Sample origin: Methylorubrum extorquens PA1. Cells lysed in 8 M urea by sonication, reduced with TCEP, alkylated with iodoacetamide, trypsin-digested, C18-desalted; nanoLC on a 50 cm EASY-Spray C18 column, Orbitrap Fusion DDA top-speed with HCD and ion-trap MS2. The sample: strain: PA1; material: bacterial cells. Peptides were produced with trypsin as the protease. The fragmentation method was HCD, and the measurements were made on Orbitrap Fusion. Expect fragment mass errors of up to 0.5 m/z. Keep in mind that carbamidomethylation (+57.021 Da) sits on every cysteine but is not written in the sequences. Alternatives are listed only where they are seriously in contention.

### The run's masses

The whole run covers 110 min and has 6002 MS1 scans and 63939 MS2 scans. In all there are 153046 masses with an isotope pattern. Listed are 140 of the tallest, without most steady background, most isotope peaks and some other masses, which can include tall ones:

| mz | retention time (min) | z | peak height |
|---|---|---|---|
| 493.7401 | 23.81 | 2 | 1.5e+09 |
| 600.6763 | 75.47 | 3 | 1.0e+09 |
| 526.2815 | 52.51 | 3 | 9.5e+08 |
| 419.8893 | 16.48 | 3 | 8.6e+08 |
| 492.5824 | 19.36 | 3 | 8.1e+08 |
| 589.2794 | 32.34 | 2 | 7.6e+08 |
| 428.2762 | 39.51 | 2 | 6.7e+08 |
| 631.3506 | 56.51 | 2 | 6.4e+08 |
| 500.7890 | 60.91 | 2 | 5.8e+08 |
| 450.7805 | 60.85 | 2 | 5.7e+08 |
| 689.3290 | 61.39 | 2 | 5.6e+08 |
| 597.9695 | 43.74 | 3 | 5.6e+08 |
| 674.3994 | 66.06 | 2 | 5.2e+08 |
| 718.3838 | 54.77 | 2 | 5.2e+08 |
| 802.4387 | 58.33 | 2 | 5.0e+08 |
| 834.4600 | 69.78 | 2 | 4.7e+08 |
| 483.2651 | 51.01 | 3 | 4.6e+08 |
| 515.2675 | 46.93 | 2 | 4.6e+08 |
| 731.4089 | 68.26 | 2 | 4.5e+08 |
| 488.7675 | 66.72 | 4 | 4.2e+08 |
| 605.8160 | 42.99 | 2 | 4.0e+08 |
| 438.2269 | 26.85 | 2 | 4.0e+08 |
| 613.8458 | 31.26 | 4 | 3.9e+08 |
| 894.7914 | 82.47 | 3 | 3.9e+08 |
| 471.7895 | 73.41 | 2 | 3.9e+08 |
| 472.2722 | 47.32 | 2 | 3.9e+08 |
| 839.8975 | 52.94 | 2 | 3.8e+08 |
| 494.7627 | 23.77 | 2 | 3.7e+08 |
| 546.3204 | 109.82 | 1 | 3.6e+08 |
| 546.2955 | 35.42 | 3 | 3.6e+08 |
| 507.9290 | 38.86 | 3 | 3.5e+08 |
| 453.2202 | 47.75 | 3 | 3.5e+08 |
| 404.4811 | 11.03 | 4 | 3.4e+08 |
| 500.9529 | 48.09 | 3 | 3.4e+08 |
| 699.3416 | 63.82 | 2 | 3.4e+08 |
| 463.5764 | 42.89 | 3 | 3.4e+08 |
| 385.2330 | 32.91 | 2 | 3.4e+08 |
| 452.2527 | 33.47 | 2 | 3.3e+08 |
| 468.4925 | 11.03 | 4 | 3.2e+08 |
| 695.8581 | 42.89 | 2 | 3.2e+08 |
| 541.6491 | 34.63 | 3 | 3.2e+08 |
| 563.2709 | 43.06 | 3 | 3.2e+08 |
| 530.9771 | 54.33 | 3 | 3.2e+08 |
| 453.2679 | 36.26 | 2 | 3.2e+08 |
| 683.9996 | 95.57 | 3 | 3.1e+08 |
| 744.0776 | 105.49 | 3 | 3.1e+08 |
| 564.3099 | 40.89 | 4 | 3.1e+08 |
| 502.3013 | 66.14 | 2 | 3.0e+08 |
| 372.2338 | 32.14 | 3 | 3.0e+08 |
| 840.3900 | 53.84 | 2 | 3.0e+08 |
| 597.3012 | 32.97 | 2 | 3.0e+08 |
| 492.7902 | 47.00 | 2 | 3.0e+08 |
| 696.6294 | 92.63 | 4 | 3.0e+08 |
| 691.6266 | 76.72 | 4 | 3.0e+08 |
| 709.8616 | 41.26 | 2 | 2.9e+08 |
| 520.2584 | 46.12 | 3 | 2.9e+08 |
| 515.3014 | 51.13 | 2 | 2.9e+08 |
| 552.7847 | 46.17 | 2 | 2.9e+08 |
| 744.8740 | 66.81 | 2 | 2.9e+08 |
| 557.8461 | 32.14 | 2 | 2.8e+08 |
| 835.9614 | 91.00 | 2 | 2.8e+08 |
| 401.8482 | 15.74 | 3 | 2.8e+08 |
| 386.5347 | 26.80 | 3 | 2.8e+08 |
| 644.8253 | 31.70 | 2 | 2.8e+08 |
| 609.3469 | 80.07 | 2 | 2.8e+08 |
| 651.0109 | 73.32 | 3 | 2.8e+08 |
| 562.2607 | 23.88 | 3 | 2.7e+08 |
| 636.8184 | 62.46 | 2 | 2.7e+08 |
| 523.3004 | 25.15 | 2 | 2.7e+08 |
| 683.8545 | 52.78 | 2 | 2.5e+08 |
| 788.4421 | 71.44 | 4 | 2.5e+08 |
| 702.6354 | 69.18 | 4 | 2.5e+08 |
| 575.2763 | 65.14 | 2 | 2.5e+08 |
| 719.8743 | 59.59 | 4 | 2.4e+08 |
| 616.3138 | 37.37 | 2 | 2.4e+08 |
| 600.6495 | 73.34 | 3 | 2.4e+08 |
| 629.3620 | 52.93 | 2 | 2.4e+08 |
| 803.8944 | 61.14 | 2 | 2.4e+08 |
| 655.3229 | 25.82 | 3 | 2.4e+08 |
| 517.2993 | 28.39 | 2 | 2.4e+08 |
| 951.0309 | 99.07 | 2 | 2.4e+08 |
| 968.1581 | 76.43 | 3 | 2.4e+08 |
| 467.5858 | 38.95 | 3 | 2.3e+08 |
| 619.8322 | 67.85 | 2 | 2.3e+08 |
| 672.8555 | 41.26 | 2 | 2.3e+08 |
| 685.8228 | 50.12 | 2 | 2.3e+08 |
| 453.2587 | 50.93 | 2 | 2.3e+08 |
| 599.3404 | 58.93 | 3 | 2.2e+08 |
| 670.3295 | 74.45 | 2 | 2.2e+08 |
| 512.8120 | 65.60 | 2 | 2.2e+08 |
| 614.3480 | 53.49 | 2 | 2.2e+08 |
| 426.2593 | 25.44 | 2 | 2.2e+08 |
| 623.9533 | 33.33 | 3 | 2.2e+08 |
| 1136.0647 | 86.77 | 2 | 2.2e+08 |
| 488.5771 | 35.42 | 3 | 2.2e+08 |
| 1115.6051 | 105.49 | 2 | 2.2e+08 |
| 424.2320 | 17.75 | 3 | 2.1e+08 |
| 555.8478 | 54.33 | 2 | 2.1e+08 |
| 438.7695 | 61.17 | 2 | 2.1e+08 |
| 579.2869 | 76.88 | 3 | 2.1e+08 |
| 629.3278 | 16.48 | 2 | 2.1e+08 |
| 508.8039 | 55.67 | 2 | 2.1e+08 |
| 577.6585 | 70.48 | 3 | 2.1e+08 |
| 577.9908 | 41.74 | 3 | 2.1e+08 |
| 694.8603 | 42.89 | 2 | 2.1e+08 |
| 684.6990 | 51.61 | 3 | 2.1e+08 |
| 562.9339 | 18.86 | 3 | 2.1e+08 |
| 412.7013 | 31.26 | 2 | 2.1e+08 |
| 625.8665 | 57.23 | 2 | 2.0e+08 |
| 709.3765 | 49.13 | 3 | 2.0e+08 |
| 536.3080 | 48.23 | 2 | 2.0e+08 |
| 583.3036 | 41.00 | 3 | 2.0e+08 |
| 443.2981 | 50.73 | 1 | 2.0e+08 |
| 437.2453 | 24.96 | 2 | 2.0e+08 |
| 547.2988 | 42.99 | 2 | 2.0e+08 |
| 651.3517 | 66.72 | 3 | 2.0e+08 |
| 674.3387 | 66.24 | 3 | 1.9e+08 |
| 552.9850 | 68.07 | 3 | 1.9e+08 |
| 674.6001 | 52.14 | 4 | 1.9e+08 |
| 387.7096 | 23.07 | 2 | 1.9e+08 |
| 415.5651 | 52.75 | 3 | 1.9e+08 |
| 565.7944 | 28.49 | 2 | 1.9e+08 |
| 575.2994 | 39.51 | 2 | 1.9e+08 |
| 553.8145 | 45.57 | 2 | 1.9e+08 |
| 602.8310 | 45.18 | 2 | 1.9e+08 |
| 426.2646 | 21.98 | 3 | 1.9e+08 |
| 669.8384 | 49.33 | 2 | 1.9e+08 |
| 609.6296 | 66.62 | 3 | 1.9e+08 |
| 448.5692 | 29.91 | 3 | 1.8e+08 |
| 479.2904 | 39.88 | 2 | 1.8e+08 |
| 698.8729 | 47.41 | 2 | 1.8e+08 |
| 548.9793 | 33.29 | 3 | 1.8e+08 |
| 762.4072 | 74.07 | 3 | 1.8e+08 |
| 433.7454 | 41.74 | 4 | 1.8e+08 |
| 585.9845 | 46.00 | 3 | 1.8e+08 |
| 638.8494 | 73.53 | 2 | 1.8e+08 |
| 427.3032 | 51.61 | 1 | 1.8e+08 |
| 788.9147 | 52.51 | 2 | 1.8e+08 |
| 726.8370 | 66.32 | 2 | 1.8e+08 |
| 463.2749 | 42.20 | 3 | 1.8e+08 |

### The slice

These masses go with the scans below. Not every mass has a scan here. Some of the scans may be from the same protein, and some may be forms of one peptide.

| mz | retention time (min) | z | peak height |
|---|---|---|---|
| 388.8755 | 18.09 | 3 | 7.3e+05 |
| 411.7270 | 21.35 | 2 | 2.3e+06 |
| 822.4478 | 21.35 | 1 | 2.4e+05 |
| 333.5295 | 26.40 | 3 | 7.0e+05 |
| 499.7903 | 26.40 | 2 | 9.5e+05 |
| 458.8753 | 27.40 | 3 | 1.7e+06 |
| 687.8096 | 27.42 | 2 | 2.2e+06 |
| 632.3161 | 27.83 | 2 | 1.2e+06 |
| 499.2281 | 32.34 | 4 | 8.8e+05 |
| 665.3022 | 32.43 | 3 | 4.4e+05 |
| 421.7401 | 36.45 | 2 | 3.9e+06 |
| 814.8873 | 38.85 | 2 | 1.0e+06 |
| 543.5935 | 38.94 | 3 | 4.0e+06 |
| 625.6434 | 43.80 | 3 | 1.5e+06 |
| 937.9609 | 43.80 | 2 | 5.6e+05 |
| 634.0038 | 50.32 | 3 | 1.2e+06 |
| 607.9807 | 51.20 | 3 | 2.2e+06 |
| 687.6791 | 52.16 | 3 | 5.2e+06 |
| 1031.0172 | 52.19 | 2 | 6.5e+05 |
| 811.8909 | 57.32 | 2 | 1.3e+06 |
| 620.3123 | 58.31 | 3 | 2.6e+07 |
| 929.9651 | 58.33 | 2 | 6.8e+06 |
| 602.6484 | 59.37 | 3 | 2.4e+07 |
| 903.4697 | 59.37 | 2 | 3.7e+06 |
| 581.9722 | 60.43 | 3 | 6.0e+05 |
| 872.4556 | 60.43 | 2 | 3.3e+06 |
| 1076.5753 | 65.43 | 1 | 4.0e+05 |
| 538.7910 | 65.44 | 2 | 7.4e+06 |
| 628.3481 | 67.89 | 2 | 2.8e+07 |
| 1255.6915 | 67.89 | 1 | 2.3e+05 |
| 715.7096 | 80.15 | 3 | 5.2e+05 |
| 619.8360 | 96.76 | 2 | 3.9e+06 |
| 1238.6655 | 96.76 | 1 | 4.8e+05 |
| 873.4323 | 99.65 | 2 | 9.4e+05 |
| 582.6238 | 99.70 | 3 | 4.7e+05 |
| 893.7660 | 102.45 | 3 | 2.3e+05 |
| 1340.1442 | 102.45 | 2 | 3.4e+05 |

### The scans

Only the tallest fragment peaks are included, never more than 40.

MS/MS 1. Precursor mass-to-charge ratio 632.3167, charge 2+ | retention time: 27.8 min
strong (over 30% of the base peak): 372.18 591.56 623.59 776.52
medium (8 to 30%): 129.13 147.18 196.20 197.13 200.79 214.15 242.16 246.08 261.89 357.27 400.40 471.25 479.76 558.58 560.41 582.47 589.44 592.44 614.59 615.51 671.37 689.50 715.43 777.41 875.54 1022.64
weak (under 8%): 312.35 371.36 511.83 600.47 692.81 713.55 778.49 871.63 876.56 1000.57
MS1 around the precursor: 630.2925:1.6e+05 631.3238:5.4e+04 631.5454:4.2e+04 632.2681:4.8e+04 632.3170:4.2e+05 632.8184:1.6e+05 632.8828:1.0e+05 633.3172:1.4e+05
Peptide: QIM[Oxidation]VSEGQEVK
Confidence in the match: 99%
Marked peaks: 623.59: prec-H2O 2+; 372.18: b3-NH3; 776.52: y7; 875.54: y8; 1022.64: y9; 214.15: a2; 246.08: y2; 560.41: y5; 147.18: y1; 777.41: y7 iso1; 671.37: y6-H2O; 689.50: y6; 471.25: b4-NH3; 242.16: b2; 357.27: y3-H2O; 129.13: y1-H2O; 511.83: y9 2+; 876.56: y8 iso1; 871.63: b8-H2O; 1000.57: b9-H2O; 371.36: b3-H2O

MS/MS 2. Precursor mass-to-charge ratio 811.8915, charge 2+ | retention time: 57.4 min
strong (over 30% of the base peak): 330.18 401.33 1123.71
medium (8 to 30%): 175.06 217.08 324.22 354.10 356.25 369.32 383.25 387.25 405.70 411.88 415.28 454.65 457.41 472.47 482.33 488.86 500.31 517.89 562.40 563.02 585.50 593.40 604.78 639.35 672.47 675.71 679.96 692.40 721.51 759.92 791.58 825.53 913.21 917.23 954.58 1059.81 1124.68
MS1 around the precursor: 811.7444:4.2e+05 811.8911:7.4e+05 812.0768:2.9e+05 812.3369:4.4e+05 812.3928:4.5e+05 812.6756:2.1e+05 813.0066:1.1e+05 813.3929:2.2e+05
Peptide: no confident match

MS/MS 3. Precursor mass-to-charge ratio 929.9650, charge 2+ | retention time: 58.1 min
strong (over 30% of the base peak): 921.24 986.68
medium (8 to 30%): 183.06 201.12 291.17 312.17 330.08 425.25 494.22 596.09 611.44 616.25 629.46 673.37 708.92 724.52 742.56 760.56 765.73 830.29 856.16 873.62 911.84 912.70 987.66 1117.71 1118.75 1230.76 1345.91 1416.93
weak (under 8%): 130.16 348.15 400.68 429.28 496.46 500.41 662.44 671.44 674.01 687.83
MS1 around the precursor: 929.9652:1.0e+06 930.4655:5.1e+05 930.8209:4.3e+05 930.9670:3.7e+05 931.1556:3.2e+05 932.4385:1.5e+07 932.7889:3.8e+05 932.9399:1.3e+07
Peptide: EAELADLMPVKENAGSGK
Confidence in the match: 99%
Marked peaks: 921.24: prec-H2O 2+; 986.68: y10; 1117.71: y11; 330.08: b3; 742.56: b7; 765.73: y15 2+; 1345.91: y13; 629.46: b6; 1230.76: y12; 611.44: b6-H2O; 425.25: b4-H2O; 201.12: b2; 873.62: b8; 987.66: y10 iso1; 616.25: y12 2+; 1416.93: y14; 724.52: b7-H2O; 830.29: y16 2+; 183.06: b2-H2O; 312.17: b3-H2O; 291.17: y3; 673.37: y13 2+; 1118.75: y11 iso1; 708.92: y14 2+; 494.22: y10 2+; 496.46: b5-H2O; 348.15: y4; 662.44: y7; 130.16: y1-NH3

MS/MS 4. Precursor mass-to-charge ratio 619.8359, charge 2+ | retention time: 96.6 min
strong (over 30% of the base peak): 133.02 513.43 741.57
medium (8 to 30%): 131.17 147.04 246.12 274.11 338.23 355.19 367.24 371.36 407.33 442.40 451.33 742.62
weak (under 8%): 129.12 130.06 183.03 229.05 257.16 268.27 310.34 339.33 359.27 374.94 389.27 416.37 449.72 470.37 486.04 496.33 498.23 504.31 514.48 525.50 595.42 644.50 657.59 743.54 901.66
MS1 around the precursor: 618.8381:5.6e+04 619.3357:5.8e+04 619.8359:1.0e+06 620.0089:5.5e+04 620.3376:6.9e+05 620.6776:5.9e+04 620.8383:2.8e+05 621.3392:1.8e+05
Peptide: [Gln->pyro-Glu]-QLLCPMPGLVK
Confidence in the match: 99%
Marked peaks: 741.57: y7; 513.43: y5; 451.33: y8 2+; 338.23: b3; 742.62: y7 iso1; 246.12: y2; 371.36: y7 2+; 147.04: y1; 644.50: y6; 595.42: b5; 496.33: y5-NH3; 901.66: y8; 470.37: a4; 498.23: b4; 514.48: y5 iso1; 310.34: a3; 257.16: y5 2+; 416.37: y4; 129.12: y1-H2O; 359.27: y3

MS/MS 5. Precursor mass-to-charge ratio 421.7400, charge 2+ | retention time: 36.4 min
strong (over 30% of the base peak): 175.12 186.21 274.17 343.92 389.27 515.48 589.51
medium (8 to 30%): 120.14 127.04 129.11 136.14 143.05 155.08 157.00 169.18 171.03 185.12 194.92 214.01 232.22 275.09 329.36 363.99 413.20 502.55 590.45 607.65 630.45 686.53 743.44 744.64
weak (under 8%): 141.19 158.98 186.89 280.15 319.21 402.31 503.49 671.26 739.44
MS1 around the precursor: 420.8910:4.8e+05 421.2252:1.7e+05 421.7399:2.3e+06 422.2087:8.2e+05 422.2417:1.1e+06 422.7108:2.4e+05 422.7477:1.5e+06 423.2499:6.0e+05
Peptide: VGPSIDVR
Confidence in the match: 99%
Marked peaks: 274.17: y2; 589.51: y5; 343.92: y6 2+; 389.27: y3; 175.12: y1; 590.45: y5 iso1; 157.00: b2; 743.44: y7; 502.55: y4; 686.53: y6; 129.11: a2

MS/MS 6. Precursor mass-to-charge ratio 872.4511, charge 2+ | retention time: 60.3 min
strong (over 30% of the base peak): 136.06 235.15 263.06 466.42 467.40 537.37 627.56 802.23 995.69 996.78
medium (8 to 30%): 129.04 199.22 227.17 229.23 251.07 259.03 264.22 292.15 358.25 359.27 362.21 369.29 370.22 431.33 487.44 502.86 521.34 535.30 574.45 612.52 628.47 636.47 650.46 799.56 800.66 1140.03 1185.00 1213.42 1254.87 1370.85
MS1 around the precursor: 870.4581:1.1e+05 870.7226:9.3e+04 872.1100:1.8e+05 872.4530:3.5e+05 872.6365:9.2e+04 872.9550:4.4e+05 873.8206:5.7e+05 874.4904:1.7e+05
Peptide: VYVEEEPVYVAPPPR
Confidence in the match: 99%
Marked peaks: 466.42: y4; 263.06: b2; 995.69: y9; 537.37: y5; 627.56: y11 2+; 235.15: a2; 996.78: y9 iso1; 467.40: y4 iso1; 136.06: imm Y; 799.56: y7; 362.21: b3; 636.47: y6; 369.29: y3

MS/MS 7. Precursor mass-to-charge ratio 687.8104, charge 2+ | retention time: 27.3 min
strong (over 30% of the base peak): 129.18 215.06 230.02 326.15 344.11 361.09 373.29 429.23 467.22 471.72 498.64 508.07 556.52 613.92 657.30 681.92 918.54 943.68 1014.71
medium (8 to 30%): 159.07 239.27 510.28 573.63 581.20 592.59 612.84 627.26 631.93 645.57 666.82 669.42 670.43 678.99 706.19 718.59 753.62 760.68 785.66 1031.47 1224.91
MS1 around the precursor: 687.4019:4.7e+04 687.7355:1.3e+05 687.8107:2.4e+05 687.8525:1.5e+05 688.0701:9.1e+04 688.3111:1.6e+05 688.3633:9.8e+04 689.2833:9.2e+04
Peptide: DNMAGTQFHPEK
Confidence in the match: 99%
Marked peaks: 230.02: b2; 373.29: y3; 361.09: b3; 943.68: y8; 129.18: y1-H2O; 1014.71: y9; 344.11: b3-NH3; 657.30: y5; 508.07: y9 2+; 718.59: b7; 510.28: y4; 678.99: prec-H2O 2+; 785.66: y6; 573.63: y10 2+

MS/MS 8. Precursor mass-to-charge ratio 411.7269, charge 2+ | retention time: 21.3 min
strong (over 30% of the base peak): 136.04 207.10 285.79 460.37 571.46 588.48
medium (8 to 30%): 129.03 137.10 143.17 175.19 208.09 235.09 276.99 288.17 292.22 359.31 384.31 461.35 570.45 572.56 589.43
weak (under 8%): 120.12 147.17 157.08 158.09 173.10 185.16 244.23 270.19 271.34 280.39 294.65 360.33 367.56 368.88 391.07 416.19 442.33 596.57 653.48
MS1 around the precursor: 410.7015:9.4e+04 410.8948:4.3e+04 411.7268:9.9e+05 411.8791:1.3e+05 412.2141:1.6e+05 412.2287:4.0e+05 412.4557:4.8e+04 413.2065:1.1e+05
Peptide: AYQTALR
Confidence in the match: 90%
Marked peaks: 136.04: imm Y; 207.10: a2; 588.48: y5; 460.37: y4; 175.19: y1; 589.43: y5 iso1; 359.31: y3; 461.35: y4 iso1; 235.09: b2; 570.45: y5-H2O; 288.17: y2; 270.19: y2-H2O; 360.33: y3 iso1; 157.08: y1-H2O; 442.33: y4-H2O

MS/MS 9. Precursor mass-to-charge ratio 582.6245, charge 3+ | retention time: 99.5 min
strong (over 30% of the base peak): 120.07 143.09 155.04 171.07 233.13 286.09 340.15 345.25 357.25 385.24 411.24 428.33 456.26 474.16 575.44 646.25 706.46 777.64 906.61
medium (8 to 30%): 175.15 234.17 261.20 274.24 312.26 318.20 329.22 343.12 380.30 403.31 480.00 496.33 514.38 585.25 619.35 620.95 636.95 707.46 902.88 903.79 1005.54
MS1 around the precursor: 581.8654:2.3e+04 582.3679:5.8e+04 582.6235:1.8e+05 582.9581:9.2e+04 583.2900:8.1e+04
Peptide: GLDAVPGMVEAMTEAVR
Confidence in the match: 99%
Marked peaks: 286.09: b3; 357.25: b4; 575.44: y5; 777.64: y7 or b16-H2O 2+; 143.09: a2; 646.25: y12 2+; 706.46: y6; 906.61: y8; 171.07: b2; 474.16: y4; 345.25: y3; 456.26: b5; 175.15: y1; 1005.54: y9; 636.95: b13 2+ or y12-H2O 2+; 329.22: a4; 274.24: y2; 707.46: y6 iso1

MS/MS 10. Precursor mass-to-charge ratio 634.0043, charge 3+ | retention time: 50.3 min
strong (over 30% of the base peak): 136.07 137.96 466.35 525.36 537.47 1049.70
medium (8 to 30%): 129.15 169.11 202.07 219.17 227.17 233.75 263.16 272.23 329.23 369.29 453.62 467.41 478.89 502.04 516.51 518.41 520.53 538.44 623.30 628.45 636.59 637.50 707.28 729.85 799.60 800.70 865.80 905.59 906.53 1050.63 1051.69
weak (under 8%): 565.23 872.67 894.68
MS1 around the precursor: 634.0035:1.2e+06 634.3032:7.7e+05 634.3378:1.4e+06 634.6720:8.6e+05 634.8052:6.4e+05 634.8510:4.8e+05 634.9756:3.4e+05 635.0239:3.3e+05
Relative to scan 6, this peptide measures about 156.10 Da heavier. Shared peaks include scan 6's y3, y4, y5, y6 and y7. Moved by the same mass: that scan's b3 to 518.41 (b4 here).
Peptide: RVYVEEEPVYVAPPPR
Confidence in the match: 99%
Marked peaks: 466.35: y4; 136.07: imm Y; 537.47: y5; 233.75: y4 2+; 636.59: y6; 799.60: y7; 905.59: b7; 502.04: b8 2+; 467.41: y4 iso1; 518.41: b4; 272.23: y2; 453.62: b7 2+; 369.29: y3; 628.45: prec-H2O 3+; 637.50: y6 iso1; 800.70: y7 iso1; 906.53: b7 iso1; 872.67: y15 2+

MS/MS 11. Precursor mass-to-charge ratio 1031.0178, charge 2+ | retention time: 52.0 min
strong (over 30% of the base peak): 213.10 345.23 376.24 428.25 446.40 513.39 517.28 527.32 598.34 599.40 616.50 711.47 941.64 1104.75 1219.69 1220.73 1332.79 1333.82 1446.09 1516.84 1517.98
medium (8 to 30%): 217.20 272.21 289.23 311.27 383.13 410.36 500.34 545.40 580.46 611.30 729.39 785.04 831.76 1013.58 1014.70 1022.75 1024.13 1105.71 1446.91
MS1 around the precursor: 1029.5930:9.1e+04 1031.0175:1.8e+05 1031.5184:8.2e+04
Peptide: SEQTVAIIDYGSGNLHSAAK
Confidence in the match: 99%
Marked peaks: 428.25: b4-H2O; 1219.69: y12; 527.32: b5-H2O; 616.50: b6; 1332.79: y13; 1333.82: y13 iso1; 446.40: b4; 941.64: y10; 1220.73: y12 iso1; 598.34: b6-H2O; 1446.09: y14; 345.23: b3; 711.47: b7-H2O; 376.24: y4; 513.39: y5; 1517.98: y15 iso1; 1104.75: y11; 1516.84: y15; 545.40: b5; 289.23: y3; 1105.71: y11 iso1; 217.20: b2; 729.39: b7; 1446.91: y14 iso1; 272.21: y3-NH3

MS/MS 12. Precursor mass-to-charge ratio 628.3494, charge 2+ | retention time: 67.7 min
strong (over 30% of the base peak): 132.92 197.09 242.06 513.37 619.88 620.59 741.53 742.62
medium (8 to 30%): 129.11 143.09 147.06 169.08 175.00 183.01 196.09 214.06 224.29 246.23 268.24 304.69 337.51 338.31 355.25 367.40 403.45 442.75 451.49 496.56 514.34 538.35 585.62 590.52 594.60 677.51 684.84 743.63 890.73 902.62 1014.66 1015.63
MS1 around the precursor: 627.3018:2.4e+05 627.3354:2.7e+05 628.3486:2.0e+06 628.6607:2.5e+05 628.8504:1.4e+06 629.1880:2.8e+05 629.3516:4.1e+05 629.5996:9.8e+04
Against scan 4, the neutral mass is about 17.03 Da heavier. The peaks in common include scan 4's y1, y2, y5, y7 and y8 2+. Shifted by that mass: scan 4's b3 to 355.25.
Peptide: QLLCPMPGLVK
Confidence in the match: 99%
Marked peaks: 741.53: y7; 513.37: y5; 742.62: y7 iso1; 242.06: b2; 1014.66: y9; 129.11: y1-H2O; 214.06: a2; 246.23: y2; 147.06: y1; 355.25: b3; 451.49: y8 2+; 338.31: b3-NH3; 224.29: b2-H2O; 1015.63: y9 iso1; 514.34: y5 iso1

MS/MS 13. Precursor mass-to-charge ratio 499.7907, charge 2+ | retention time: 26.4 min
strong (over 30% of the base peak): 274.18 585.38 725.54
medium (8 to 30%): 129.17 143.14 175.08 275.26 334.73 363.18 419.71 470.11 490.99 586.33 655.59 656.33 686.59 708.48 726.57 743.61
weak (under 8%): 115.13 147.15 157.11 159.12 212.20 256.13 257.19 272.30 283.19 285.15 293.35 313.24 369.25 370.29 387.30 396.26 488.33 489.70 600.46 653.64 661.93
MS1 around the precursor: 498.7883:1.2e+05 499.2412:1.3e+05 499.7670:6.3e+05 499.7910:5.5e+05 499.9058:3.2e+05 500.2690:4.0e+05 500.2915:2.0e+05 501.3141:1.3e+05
Compared with scan 5, the neutral mass is about 156.10 Da heavier. Recurring here: that scan's y1, y2, y6 and y7. Moved by the same mass: scan 5's b2 to 313.24 (b3 here).
Peptide: RVGPSIDVR
Confidence in the match: 98%
Marked peaks: 274.18: y2; 725.54: b7; 743.61: y7; 726.57: b7 iso1; 334.73: y6-H2O 2+; 490.99: prec-H2O 2+; 175.08: y1; 363.18: b7 2+ or y7-H2O 2+; 129.17: a1; 708.48: b7-NH3; 686.59: y6; 285.15: a3; 313.24: b3; 157.11: y1-H2O

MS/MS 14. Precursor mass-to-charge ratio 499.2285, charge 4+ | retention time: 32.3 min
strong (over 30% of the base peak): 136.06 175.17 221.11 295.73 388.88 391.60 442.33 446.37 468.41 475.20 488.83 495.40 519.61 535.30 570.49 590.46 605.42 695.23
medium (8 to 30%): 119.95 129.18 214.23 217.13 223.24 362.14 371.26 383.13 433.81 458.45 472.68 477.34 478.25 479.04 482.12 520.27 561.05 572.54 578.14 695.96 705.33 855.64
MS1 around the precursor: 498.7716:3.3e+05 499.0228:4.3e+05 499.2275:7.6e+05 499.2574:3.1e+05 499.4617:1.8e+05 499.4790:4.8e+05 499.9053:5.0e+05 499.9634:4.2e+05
Peptide: MIHDADTATFDADAESKR
Confidence in the match: 99%
Marked peaks: 446.37: y8 2+; 570.49: y10 2+; 519.61: y4 or y9 2+; 388.88: y7 2+; 175.17: y1; 590.46: y5; 295.73: y5 2+; 217.13: a2; 705.33: y6; 855.64: b8; 119.95: imm F

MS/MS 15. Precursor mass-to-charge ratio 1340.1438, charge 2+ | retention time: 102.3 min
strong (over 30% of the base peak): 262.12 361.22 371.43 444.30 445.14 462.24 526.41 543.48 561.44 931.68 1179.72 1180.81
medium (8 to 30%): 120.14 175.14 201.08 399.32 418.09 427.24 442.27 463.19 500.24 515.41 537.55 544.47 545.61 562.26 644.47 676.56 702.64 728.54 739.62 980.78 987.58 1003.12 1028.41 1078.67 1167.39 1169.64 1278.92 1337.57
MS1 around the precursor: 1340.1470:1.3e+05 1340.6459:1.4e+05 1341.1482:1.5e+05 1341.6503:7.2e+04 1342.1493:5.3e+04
Peptide: FNVTVDPDGDDLLVTFDDGTTAPVR
Confidence in the match: 99%
Marked peaks: 262.12: b2; 543.48: y5; 444.30: b4-H2O; 371.43: y3; 561.44: b5; 931.68: y9; 361.22: b3; 526.41: y5-NH3; 1179.72: y11; 462.24: b4; 1078.67: y10; 442.27: y4; 676.56: b6; 175.14: y1; 1278.92: y12; 562.26: b5 iso1; 463.19: b4 iso1; 644.47: y6

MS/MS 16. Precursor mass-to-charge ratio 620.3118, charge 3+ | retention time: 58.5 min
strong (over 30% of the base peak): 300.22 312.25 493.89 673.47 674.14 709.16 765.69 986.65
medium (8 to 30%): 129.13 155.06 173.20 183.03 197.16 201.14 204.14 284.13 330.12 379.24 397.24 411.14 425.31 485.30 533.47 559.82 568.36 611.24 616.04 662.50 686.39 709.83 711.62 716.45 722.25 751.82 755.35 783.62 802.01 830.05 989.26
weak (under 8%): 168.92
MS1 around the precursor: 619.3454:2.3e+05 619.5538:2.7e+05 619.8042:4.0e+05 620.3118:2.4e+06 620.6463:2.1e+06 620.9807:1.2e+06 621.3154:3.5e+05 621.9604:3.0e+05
The same neutral mass as scan 3, at another charge and at about the same time. Recurring here: that scan's y7, y10, y10 2+, y12 2+, y13 2+, y14 2+, y15 2+ and y16 2+.
Peptide: EAELADLMPVKENAGSGK
Confidence in the match: 99%
Marked peaks: 709.16: y14 2+; 493.89: y10 2+; 765.69: y15 2+; 986.65: y10; 673.47: y13 2+; 312.25: b3-H2O; 611.24: b6-H2O; 330.12: b3; 173.20: a2; 830.05: y16 2+; 662.50: y7; 616.04: y12 2+; 201.14: b2; 129.13: y1-H2O; 425.31: b4-H2O; 204.14: y2; 411.14: y12 3+; 533.47: y6

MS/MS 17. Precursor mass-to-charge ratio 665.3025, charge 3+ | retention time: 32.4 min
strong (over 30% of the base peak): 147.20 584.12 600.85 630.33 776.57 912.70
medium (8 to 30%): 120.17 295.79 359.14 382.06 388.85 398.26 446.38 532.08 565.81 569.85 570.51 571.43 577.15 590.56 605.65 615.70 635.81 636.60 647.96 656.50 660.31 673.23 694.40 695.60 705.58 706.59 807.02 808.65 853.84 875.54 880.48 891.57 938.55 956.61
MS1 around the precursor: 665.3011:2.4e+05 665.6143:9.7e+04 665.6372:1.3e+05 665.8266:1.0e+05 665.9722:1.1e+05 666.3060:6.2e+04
The same neutral mass as scan 14, at another charge and at about the same time. Shared peaks include scan 14's y5, y5 2+, y6, y7 2+, y8 2+ and y10 2+.
Peptide: MIHDADTATFDADAESKR
Confidence in the match: 99%
Marked peaks: 584.12: y16 3+; 776.57: y7; 600.85: b11-H2O 2+; 891.57: y8; 295.79: y5 2+; 388.85: y7 2+; 570.51: y10 2+; 446.38: y8 2+; 120.17: imm F; 705.58: y6; 807.02: y15 2+; 875.54: y16 2+; 590.56: y5; 956.61: b9; 656.50: y12 2+; 938.55: b9-H2O

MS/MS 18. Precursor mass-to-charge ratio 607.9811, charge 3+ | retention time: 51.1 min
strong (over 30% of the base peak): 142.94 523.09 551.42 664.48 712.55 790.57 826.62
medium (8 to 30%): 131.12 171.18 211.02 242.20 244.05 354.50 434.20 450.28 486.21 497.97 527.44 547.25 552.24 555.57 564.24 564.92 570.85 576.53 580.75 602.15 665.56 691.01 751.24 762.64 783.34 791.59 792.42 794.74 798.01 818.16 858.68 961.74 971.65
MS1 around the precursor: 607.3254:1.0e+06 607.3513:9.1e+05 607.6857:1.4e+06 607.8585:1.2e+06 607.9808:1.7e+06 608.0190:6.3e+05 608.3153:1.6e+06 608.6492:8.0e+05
Peptide: GISGQM[Oxidation]RDPSLLTFQR
Confidence in the match: 90%
Marked peaks: 826.62: y14 2+; 142.94: a2; 523.09: b10 2+; 551.42: y4; 664.48: y5; 171.18: b2; 783.34: y13 2+; 450.28: y3; 602.15: prec-H2O 3+; 570.85: b11-H2O 2+; 665.56: y5 iso1; 961.74: y8; 552.24: y4 iso1

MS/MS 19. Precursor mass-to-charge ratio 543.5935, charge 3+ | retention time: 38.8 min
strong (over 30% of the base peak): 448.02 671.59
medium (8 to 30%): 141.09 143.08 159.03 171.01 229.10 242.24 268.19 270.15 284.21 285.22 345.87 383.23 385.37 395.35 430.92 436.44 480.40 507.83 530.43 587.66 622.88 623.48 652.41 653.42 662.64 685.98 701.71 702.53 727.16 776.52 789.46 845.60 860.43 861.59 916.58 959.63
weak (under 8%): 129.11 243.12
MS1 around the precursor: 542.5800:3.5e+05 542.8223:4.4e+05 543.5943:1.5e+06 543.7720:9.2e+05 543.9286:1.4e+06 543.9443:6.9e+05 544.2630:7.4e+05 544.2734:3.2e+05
Peptide: ASEPADVVAHAEYGGR
Confidence in the match: 99%
Marked peaks: 671.59: y13 2+; 448.02: y13 3+; 587.66: y11 2+; 652.41: y6; 395.35: y7 2+; 622.88: y12 2+; 270.15: b3-H2O; 141.09: b2-H2O; 860.43: y8; 480.40: y9 2+ or b10-H2O 2+; 430.92: y8 2+; 159.03: b2; 789.46: y7; 861.59: y8 iso1; 959.63: y9; 385.37: b8 2+ or b4; 653.42: y6 iso1

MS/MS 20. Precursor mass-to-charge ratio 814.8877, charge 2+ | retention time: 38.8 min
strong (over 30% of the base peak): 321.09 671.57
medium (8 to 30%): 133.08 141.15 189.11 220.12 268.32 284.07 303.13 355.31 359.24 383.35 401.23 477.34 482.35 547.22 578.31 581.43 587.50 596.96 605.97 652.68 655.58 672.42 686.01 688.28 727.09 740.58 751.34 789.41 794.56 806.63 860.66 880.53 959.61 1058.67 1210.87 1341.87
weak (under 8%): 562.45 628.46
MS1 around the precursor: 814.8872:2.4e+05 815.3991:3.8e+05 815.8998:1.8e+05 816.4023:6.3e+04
The same neutral mass as scan 19, in a different charge state and at about the same time. The peaks in common include that scan's y7, y8, y9, y11 2+ and y13 2+.
Peptide: ASEPADVVAHAEYGGR
Confidence in the match: 99%
Marked peaks: 671.57: y13 2+; 860.66: y8; 959.61: y9; 789.41: y7; 587.50: y11 2+; 652.68: y6 or b7-H2O; 581.43: y5; 141.15: b2-H2O; 1058.67: y10; 1341.87: y13

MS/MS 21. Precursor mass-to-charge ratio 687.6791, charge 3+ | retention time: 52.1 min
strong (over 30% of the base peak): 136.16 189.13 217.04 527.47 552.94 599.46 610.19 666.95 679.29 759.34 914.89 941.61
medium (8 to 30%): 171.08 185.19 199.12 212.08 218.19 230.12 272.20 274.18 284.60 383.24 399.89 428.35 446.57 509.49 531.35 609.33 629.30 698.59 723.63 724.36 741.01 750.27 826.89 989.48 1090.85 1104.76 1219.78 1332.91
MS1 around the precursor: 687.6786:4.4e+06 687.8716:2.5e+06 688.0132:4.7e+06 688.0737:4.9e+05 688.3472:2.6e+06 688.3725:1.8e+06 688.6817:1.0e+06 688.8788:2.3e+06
Same neutral mass as scan 11, at another charge and at about the same time. Recurring here: that scan's b2, y10, y11, y12 and y13.
Peptide: SEQTVAIIDYGSGNLHSAAK
Confidence in the match: 90%
Marked peaks: 666.95: y13 2+; 610.19: y12 2+; 189.13: a2; 217.04: b2; 759.34: y15 2+; 552.94: y11 2+; 136.16: imm Y; 941.61: y10; 1219.78: y12; 428.35: b4-H2O; 609.33: y6-NH3; 723.63: y14 2+; 272.20: y3-NH3; 1104.76: y11; 199.12: b2-H2O; 1332.91: y13

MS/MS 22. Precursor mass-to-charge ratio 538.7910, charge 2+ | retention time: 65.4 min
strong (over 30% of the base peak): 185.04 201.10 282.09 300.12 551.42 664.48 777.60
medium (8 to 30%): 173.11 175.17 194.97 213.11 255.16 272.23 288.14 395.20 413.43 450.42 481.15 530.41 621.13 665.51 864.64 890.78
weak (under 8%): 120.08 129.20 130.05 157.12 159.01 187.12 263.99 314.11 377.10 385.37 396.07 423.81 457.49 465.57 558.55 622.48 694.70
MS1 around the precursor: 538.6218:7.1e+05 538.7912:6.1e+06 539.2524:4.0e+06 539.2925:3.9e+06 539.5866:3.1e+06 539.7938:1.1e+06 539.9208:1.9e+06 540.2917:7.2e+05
Relative to scan 18, the neutral mass is about 745.35 Da lighter. Recurring here: that scan's y3, y4 and y5.
Peptide: DPSLLTFQR
Confidence in the match: 99%
Marked peaks: 664.48: y5; 551.42: y4; 282.09: b3-H2O; 185.04: a2; 777.60: y6; 300.12: b3; 213.11: b2; 864.64: y7; 395.20: b4-H2O; 450.42: y3; 665.51: y5 iso1; 272.23: a3; 175.17: y1; 413.43: b4; 120.08: imm F; 157.12: y1-H2O; 396.07: b4-H2O iso1; 385.37: a4

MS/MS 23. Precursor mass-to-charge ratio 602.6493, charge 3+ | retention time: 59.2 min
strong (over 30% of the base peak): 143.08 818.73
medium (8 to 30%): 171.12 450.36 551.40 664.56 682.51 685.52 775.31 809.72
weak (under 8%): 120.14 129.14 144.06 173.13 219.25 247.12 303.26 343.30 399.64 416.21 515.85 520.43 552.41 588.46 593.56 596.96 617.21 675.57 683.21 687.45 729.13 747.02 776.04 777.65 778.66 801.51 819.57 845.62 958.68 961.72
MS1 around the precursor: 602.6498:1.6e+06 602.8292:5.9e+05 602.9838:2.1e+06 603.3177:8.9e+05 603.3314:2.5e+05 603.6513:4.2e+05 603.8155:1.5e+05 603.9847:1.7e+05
Compared with scan 18, this peptide measures about 16.00 Da lighter. The peaks in common include that scan's b2, y3, y4, y5 and y8. Shifted by that mass, divided by the ion's charge: that scan's y13 2+ to 775.31, y14 2+ to 818.73.
Peptide: GISGQMRDPSLLTFQR
Confidence in the match: 99%
Marked peaks: 818.73: y14 2+; 143.08: a2; 551.40: y4; 775.31: y13 2+; 664.56: y5; 809.72: y14-H2O 2+; 450.36: y3; 171.12: b2; 682.51: y11 2+; 961.72: y8; 777.65: y6; 845.62: b8; 617.21: y10 2+; 120.14: imm F; 552.41: y4 iso1; 778.66: y6 iso1; 303.26: y2

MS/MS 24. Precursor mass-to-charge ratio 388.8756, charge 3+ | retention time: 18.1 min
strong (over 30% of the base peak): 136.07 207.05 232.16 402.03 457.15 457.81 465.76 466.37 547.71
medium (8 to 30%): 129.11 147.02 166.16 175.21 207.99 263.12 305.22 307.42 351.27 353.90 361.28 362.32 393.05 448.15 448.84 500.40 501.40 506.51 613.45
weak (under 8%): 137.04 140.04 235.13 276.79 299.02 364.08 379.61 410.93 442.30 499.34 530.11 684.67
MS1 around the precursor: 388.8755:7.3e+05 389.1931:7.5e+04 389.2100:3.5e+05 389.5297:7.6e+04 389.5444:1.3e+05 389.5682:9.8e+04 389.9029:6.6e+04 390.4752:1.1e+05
Peptide: AYQTALREGR
Confidence in the match: 99%
Marked peaks: 136.07: imm Y; 465.76: y8 2+; 207.05: a2; 402.03: y7 2+; 547.71: y9 2+; 232.16: y2; 613.45: y5-NH3; 175.21: y1; 500.40: y4-NH3; 361.28: y3; 351.27: y6 2+; 235.13: b2; 499.34: y4-H2O

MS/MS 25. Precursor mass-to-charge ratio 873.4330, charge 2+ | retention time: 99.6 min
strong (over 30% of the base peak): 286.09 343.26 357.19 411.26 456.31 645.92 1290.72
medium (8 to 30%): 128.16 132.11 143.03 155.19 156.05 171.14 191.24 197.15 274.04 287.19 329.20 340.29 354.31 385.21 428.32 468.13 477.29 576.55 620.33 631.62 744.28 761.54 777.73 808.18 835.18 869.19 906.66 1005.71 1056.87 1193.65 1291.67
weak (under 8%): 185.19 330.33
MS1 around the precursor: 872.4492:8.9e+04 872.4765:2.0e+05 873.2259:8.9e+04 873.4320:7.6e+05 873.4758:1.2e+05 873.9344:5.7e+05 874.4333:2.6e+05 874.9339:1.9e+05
Same neutral mass as scan 9, in a different charge state and at about the same time. Recurring here: scan 9's b2, b3, b4, b5, y8, y9 and y12 2+.
Peptide: GLDAVPGMVEAMTEAVR
Confidence in the match: 99%
Marked peaks: 645.92: y12 2+; 357.19: b4; 1290.72: y12; 286.09: b3; 456.31: b5; 428.32: a5; 329.20: a4; 906.66: y8; 143.03: a2; 1005.71: y9; 171.14: b2; 1291.67: y12 iso1; 1193.65: y11

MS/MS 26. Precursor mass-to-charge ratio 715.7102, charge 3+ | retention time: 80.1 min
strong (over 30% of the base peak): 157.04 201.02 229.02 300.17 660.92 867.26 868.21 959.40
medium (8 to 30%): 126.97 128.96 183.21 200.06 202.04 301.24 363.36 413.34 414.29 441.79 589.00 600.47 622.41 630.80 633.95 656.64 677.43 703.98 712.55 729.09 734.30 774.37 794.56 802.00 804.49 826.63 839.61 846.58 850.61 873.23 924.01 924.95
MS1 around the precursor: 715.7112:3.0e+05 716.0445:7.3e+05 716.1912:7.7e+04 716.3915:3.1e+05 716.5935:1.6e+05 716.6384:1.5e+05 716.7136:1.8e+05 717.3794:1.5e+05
Peptide: DIAIGEGGLHAYFVHSFALK
Confidence in the match: 90%
Marked peaks: 867.26: y16 2+; 959.40: y18 2+; 300.17: b3; 229.02: b2; 201.02: a2; 826.63: b9; 774.37: y14 2+; 413.34: b4

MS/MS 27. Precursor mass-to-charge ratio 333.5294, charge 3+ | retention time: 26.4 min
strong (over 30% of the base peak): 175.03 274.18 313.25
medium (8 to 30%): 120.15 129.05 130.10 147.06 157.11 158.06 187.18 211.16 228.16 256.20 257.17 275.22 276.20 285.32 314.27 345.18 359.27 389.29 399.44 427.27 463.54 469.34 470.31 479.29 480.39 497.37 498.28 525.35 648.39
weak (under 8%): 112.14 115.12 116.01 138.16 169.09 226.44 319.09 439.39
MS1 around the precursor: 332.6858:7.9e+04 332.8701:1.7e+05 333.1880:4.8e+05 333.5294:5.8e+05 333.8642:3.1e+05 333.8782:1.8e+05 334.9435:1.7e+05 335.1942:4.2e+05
The same neutral mass as scan 13, at another charge and at about the same time. Shared peaks include scan 13's b3, y1 and y2.
Peptide: RVGPSIDVR
Confidence in the match: 99%
Marked peaks: 274.18: y2; 313.25: b3; 175.03: y1; 497.37: b5; 389.29: y3; 157.11: y1-H2O or b3 2+; 479.29: b5-H2O; 256.20: b2; 228.16: a2; 285.32: a3; 498.28: b5 iso1

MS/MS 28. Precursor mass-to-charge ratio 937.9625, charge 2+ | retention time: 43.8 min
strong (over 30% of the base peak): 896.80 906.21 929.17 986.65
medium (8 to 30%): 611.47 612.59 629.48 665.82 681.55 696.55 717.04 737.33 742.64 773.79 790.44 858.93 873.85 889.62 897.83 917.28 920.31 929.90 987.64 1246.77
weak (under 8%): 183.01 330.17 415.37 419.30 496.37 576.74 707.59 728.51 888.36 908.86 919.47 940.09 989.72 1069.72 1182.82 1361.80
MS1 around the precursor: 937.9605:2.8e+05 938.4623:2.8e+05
Against scan 3, this peptide measures about 15.99 Da heavier. Shared peaks include that scan's b3, b6, b7 and y10. Shifted by that mass, divided by the ion's charge: scan 3's y12 to 1246.77, y13 to 1361.80, y13 2+ to 681.55, y14 2+ to 717.04, y15 2+ to 773.79.
Peptide: EAELADLM[Oxidation]PVKENAGSGK
Confidence in the match: 99%
Marked peaks: 929.17: prec-H2O 2+; 986.65: y10; 929.90: prec-NH3 2+; 681.55: y13 2+; 773.79: y15 2+; 873.85: y17 2+; 742.64: b7; 629.48: b6; 987.64: y10 iso1; 717.04: y14 2+; 790.44: y8; 611.47: b6-H2O; 889.62: y9 or b8; 1246.77: y12; 496.37: b5-H2O; 415.37: a4; 330.17: b3; 419.30: y5; 1361.80: y13

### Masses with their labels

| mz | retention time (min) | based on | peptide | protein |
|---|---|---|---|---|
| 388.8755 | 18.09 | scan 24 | AYQTALREGR | Uncharacterized protein (A0AAX3WH19) |
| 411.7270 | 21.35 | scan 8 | AYQTALR | Uncharacterized protein (A0AAX3WH19) |
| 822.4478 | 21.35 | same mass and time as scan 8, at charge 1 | AYQTALR | Uncharacterized protein (A0AAX3WH19) |
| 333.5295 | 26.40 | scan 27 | RVGPSIDVR | Uncharacterized protein (A0AAX3WH19) |
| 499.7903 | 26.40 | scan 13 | RVGPSIDVR | Uncharacterized protein (A0AAX3WH19) |
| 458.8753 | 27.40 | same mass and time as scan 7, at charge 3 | DNMAGTQFHPEK | hisH |
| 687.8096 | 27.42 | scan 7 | DNMAGTQFHPEK | hisH |
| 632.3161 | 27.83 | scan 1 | QIM[Oxidation]VSEGQEVK | propionyl-CoA carboxylase (B7KT29) |
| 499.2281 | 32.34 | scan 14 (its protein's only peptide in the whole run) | MIHDADTATFDADAESKR | Uncharacterized protein (A0A1S1P0F2) (rests on one peptide) |
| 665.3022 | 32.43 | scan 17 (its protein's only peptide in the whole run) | MIHDADTATFDADAESKR | Uncharacterized protein (A0A1S1P0F2) (rests on one peptide) |
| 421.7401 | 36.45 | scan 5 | VGPSIDVR | Uncharacterized protein (A0AAX3WH19) |
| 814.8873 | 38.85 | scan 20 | ASEPADVVAHAEYGGR | hisH |
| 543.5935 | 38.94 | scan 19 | ASEPADVVAHAEYGGR | hisH |
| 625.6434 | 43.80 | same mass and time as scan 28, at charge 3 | EAELADLM[Oxidation]PVKENAGSGK | propionyl-CoA carboxylase (B7KT29) |
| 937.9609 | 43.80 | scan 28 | EAELADLM[Oxidation]PVKENAGSGK | propionyl-CoA carboxylase (B7KT29) |
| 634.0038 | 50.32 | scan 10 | RVYVEEEPVYVAPPPR | Transmembrane protein (A0A1P8QRZ0) |
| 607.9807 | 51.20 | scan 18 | GISGQM[Oxidation]RDPSLLTFQR | propionyl-CoA carboxylase (B7KT29) |
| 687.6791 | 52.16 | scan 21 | SEQTVAIIDYGSGNLHSAAK | hisH |
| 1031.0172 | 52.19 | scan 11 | SEQTVAIIDYGSGNLHSAAK | hisH |
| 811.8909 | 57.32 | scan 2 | unknown | - |
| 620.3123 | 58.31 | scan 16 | EAELADLMPVKENAGSGK | propionyl-CoA carboxylase (B7KT29) |
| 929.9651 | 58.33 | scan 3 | EAELADLMPVKENAGSGK | propionyl-CoA carboxylase (B7KT29) |
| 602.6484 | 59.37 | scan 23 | GISGQMRDPSLLTFQR | propionyl-CoA carboxylase (B7KT29) |
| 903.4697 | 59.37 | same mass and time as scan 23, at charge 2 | GISGQMRDPSLLTFQR | propionyl-CoA carboxylase (B7KT29) |
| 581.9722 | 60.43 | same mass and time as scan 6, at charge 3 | VYVEEEPVYVAPPPR | Transmembrane protein (A0A1P8QRZ0) |
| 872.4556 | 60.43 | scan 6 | VYVEEEPVYVAPPPR | Transmembrane protein (A0A1P8QRZ0) |
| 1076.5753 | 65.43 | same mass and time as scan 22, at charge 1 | DPSLLTFQR | propionyl-CoA carboxylase (B7KT29) |
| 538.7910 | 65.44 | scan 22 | DPSLLTFQR | propionyl-CoA carboxylase (B7KT29) |
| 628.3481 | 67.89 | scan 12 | QLLCPMPGLVK | propionyl-CoA carboxylase (B7KT29) |
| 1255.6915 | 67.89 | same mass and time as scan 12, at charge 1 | QLLCPMPGLVK | propionyl-CoA carboxylase (B7KT29) |
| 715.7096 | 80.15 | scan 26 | DIAIGEGGLHAYFVHSFALK | hisH |
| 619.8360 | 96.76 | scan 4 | [Gln->pyro-Glu]-QLLCPMPGLVK | propionyl-CoA carboxylase (B7KT29) |
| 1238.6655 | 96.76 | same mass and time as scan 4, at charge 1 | [Gln->pyro-Glu]-QLLCPMPGLVK | propionyl-CoA carboxylase (B7KT29) |
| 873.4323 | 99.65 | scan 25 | GLDAVPGMVEAMTEAVR | hisH |
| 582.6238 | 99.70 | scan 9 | GLDAVPGMVEAMTEAVR | hisH |
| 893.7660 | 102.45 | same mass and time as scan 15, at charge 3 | FNVTVDPDGDDLLVTFDDGTTAPVR | propionyl-CoA carboxylase (B7KT29) |
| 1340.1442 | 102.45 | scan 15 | FNVTVDPDGDDLLVTFDDGTTAPVR | propionyl-CoA carboxylase (B7KT29) |

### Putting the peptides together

- Scans 1, 3, 4, 12, 15, 16, 18, 22, 23 and 28: 6 peptides of propionyl-CoA carboxylase (Mchl_3221, B7KT29, Methylorubrum extorquens). These scans cover residues 484-499, 510-534 and 582-621 of its 667 residues.
- Scans 5, 8, 13, 24 and 27: 4 peptides of Uncharacterized protein (KEC54_04380, A0AAX3WH19, Methylorubrum extorquens). These scans cover residues 40-48 and 104-113 of its 146 residues.
- Scans 6 and 10: 2 peptides of Transmembrane protein (KEC54_18155, A0A1P8QRZ0, Methylorubrum extorquens). These scans cover residues 71-86 of its 114 residues.
- Scans 7, 9, 11, 19, 20, 21, 25 and 26: 5 peptides of Imidazole glycerol phosphate synthase subunit HisH (hisH, A0A2N9ARJ9, Methylorubrum extorquens). These scans cover residues 169-188, 233-249, 316-351 and 359-370 of its 387 residues.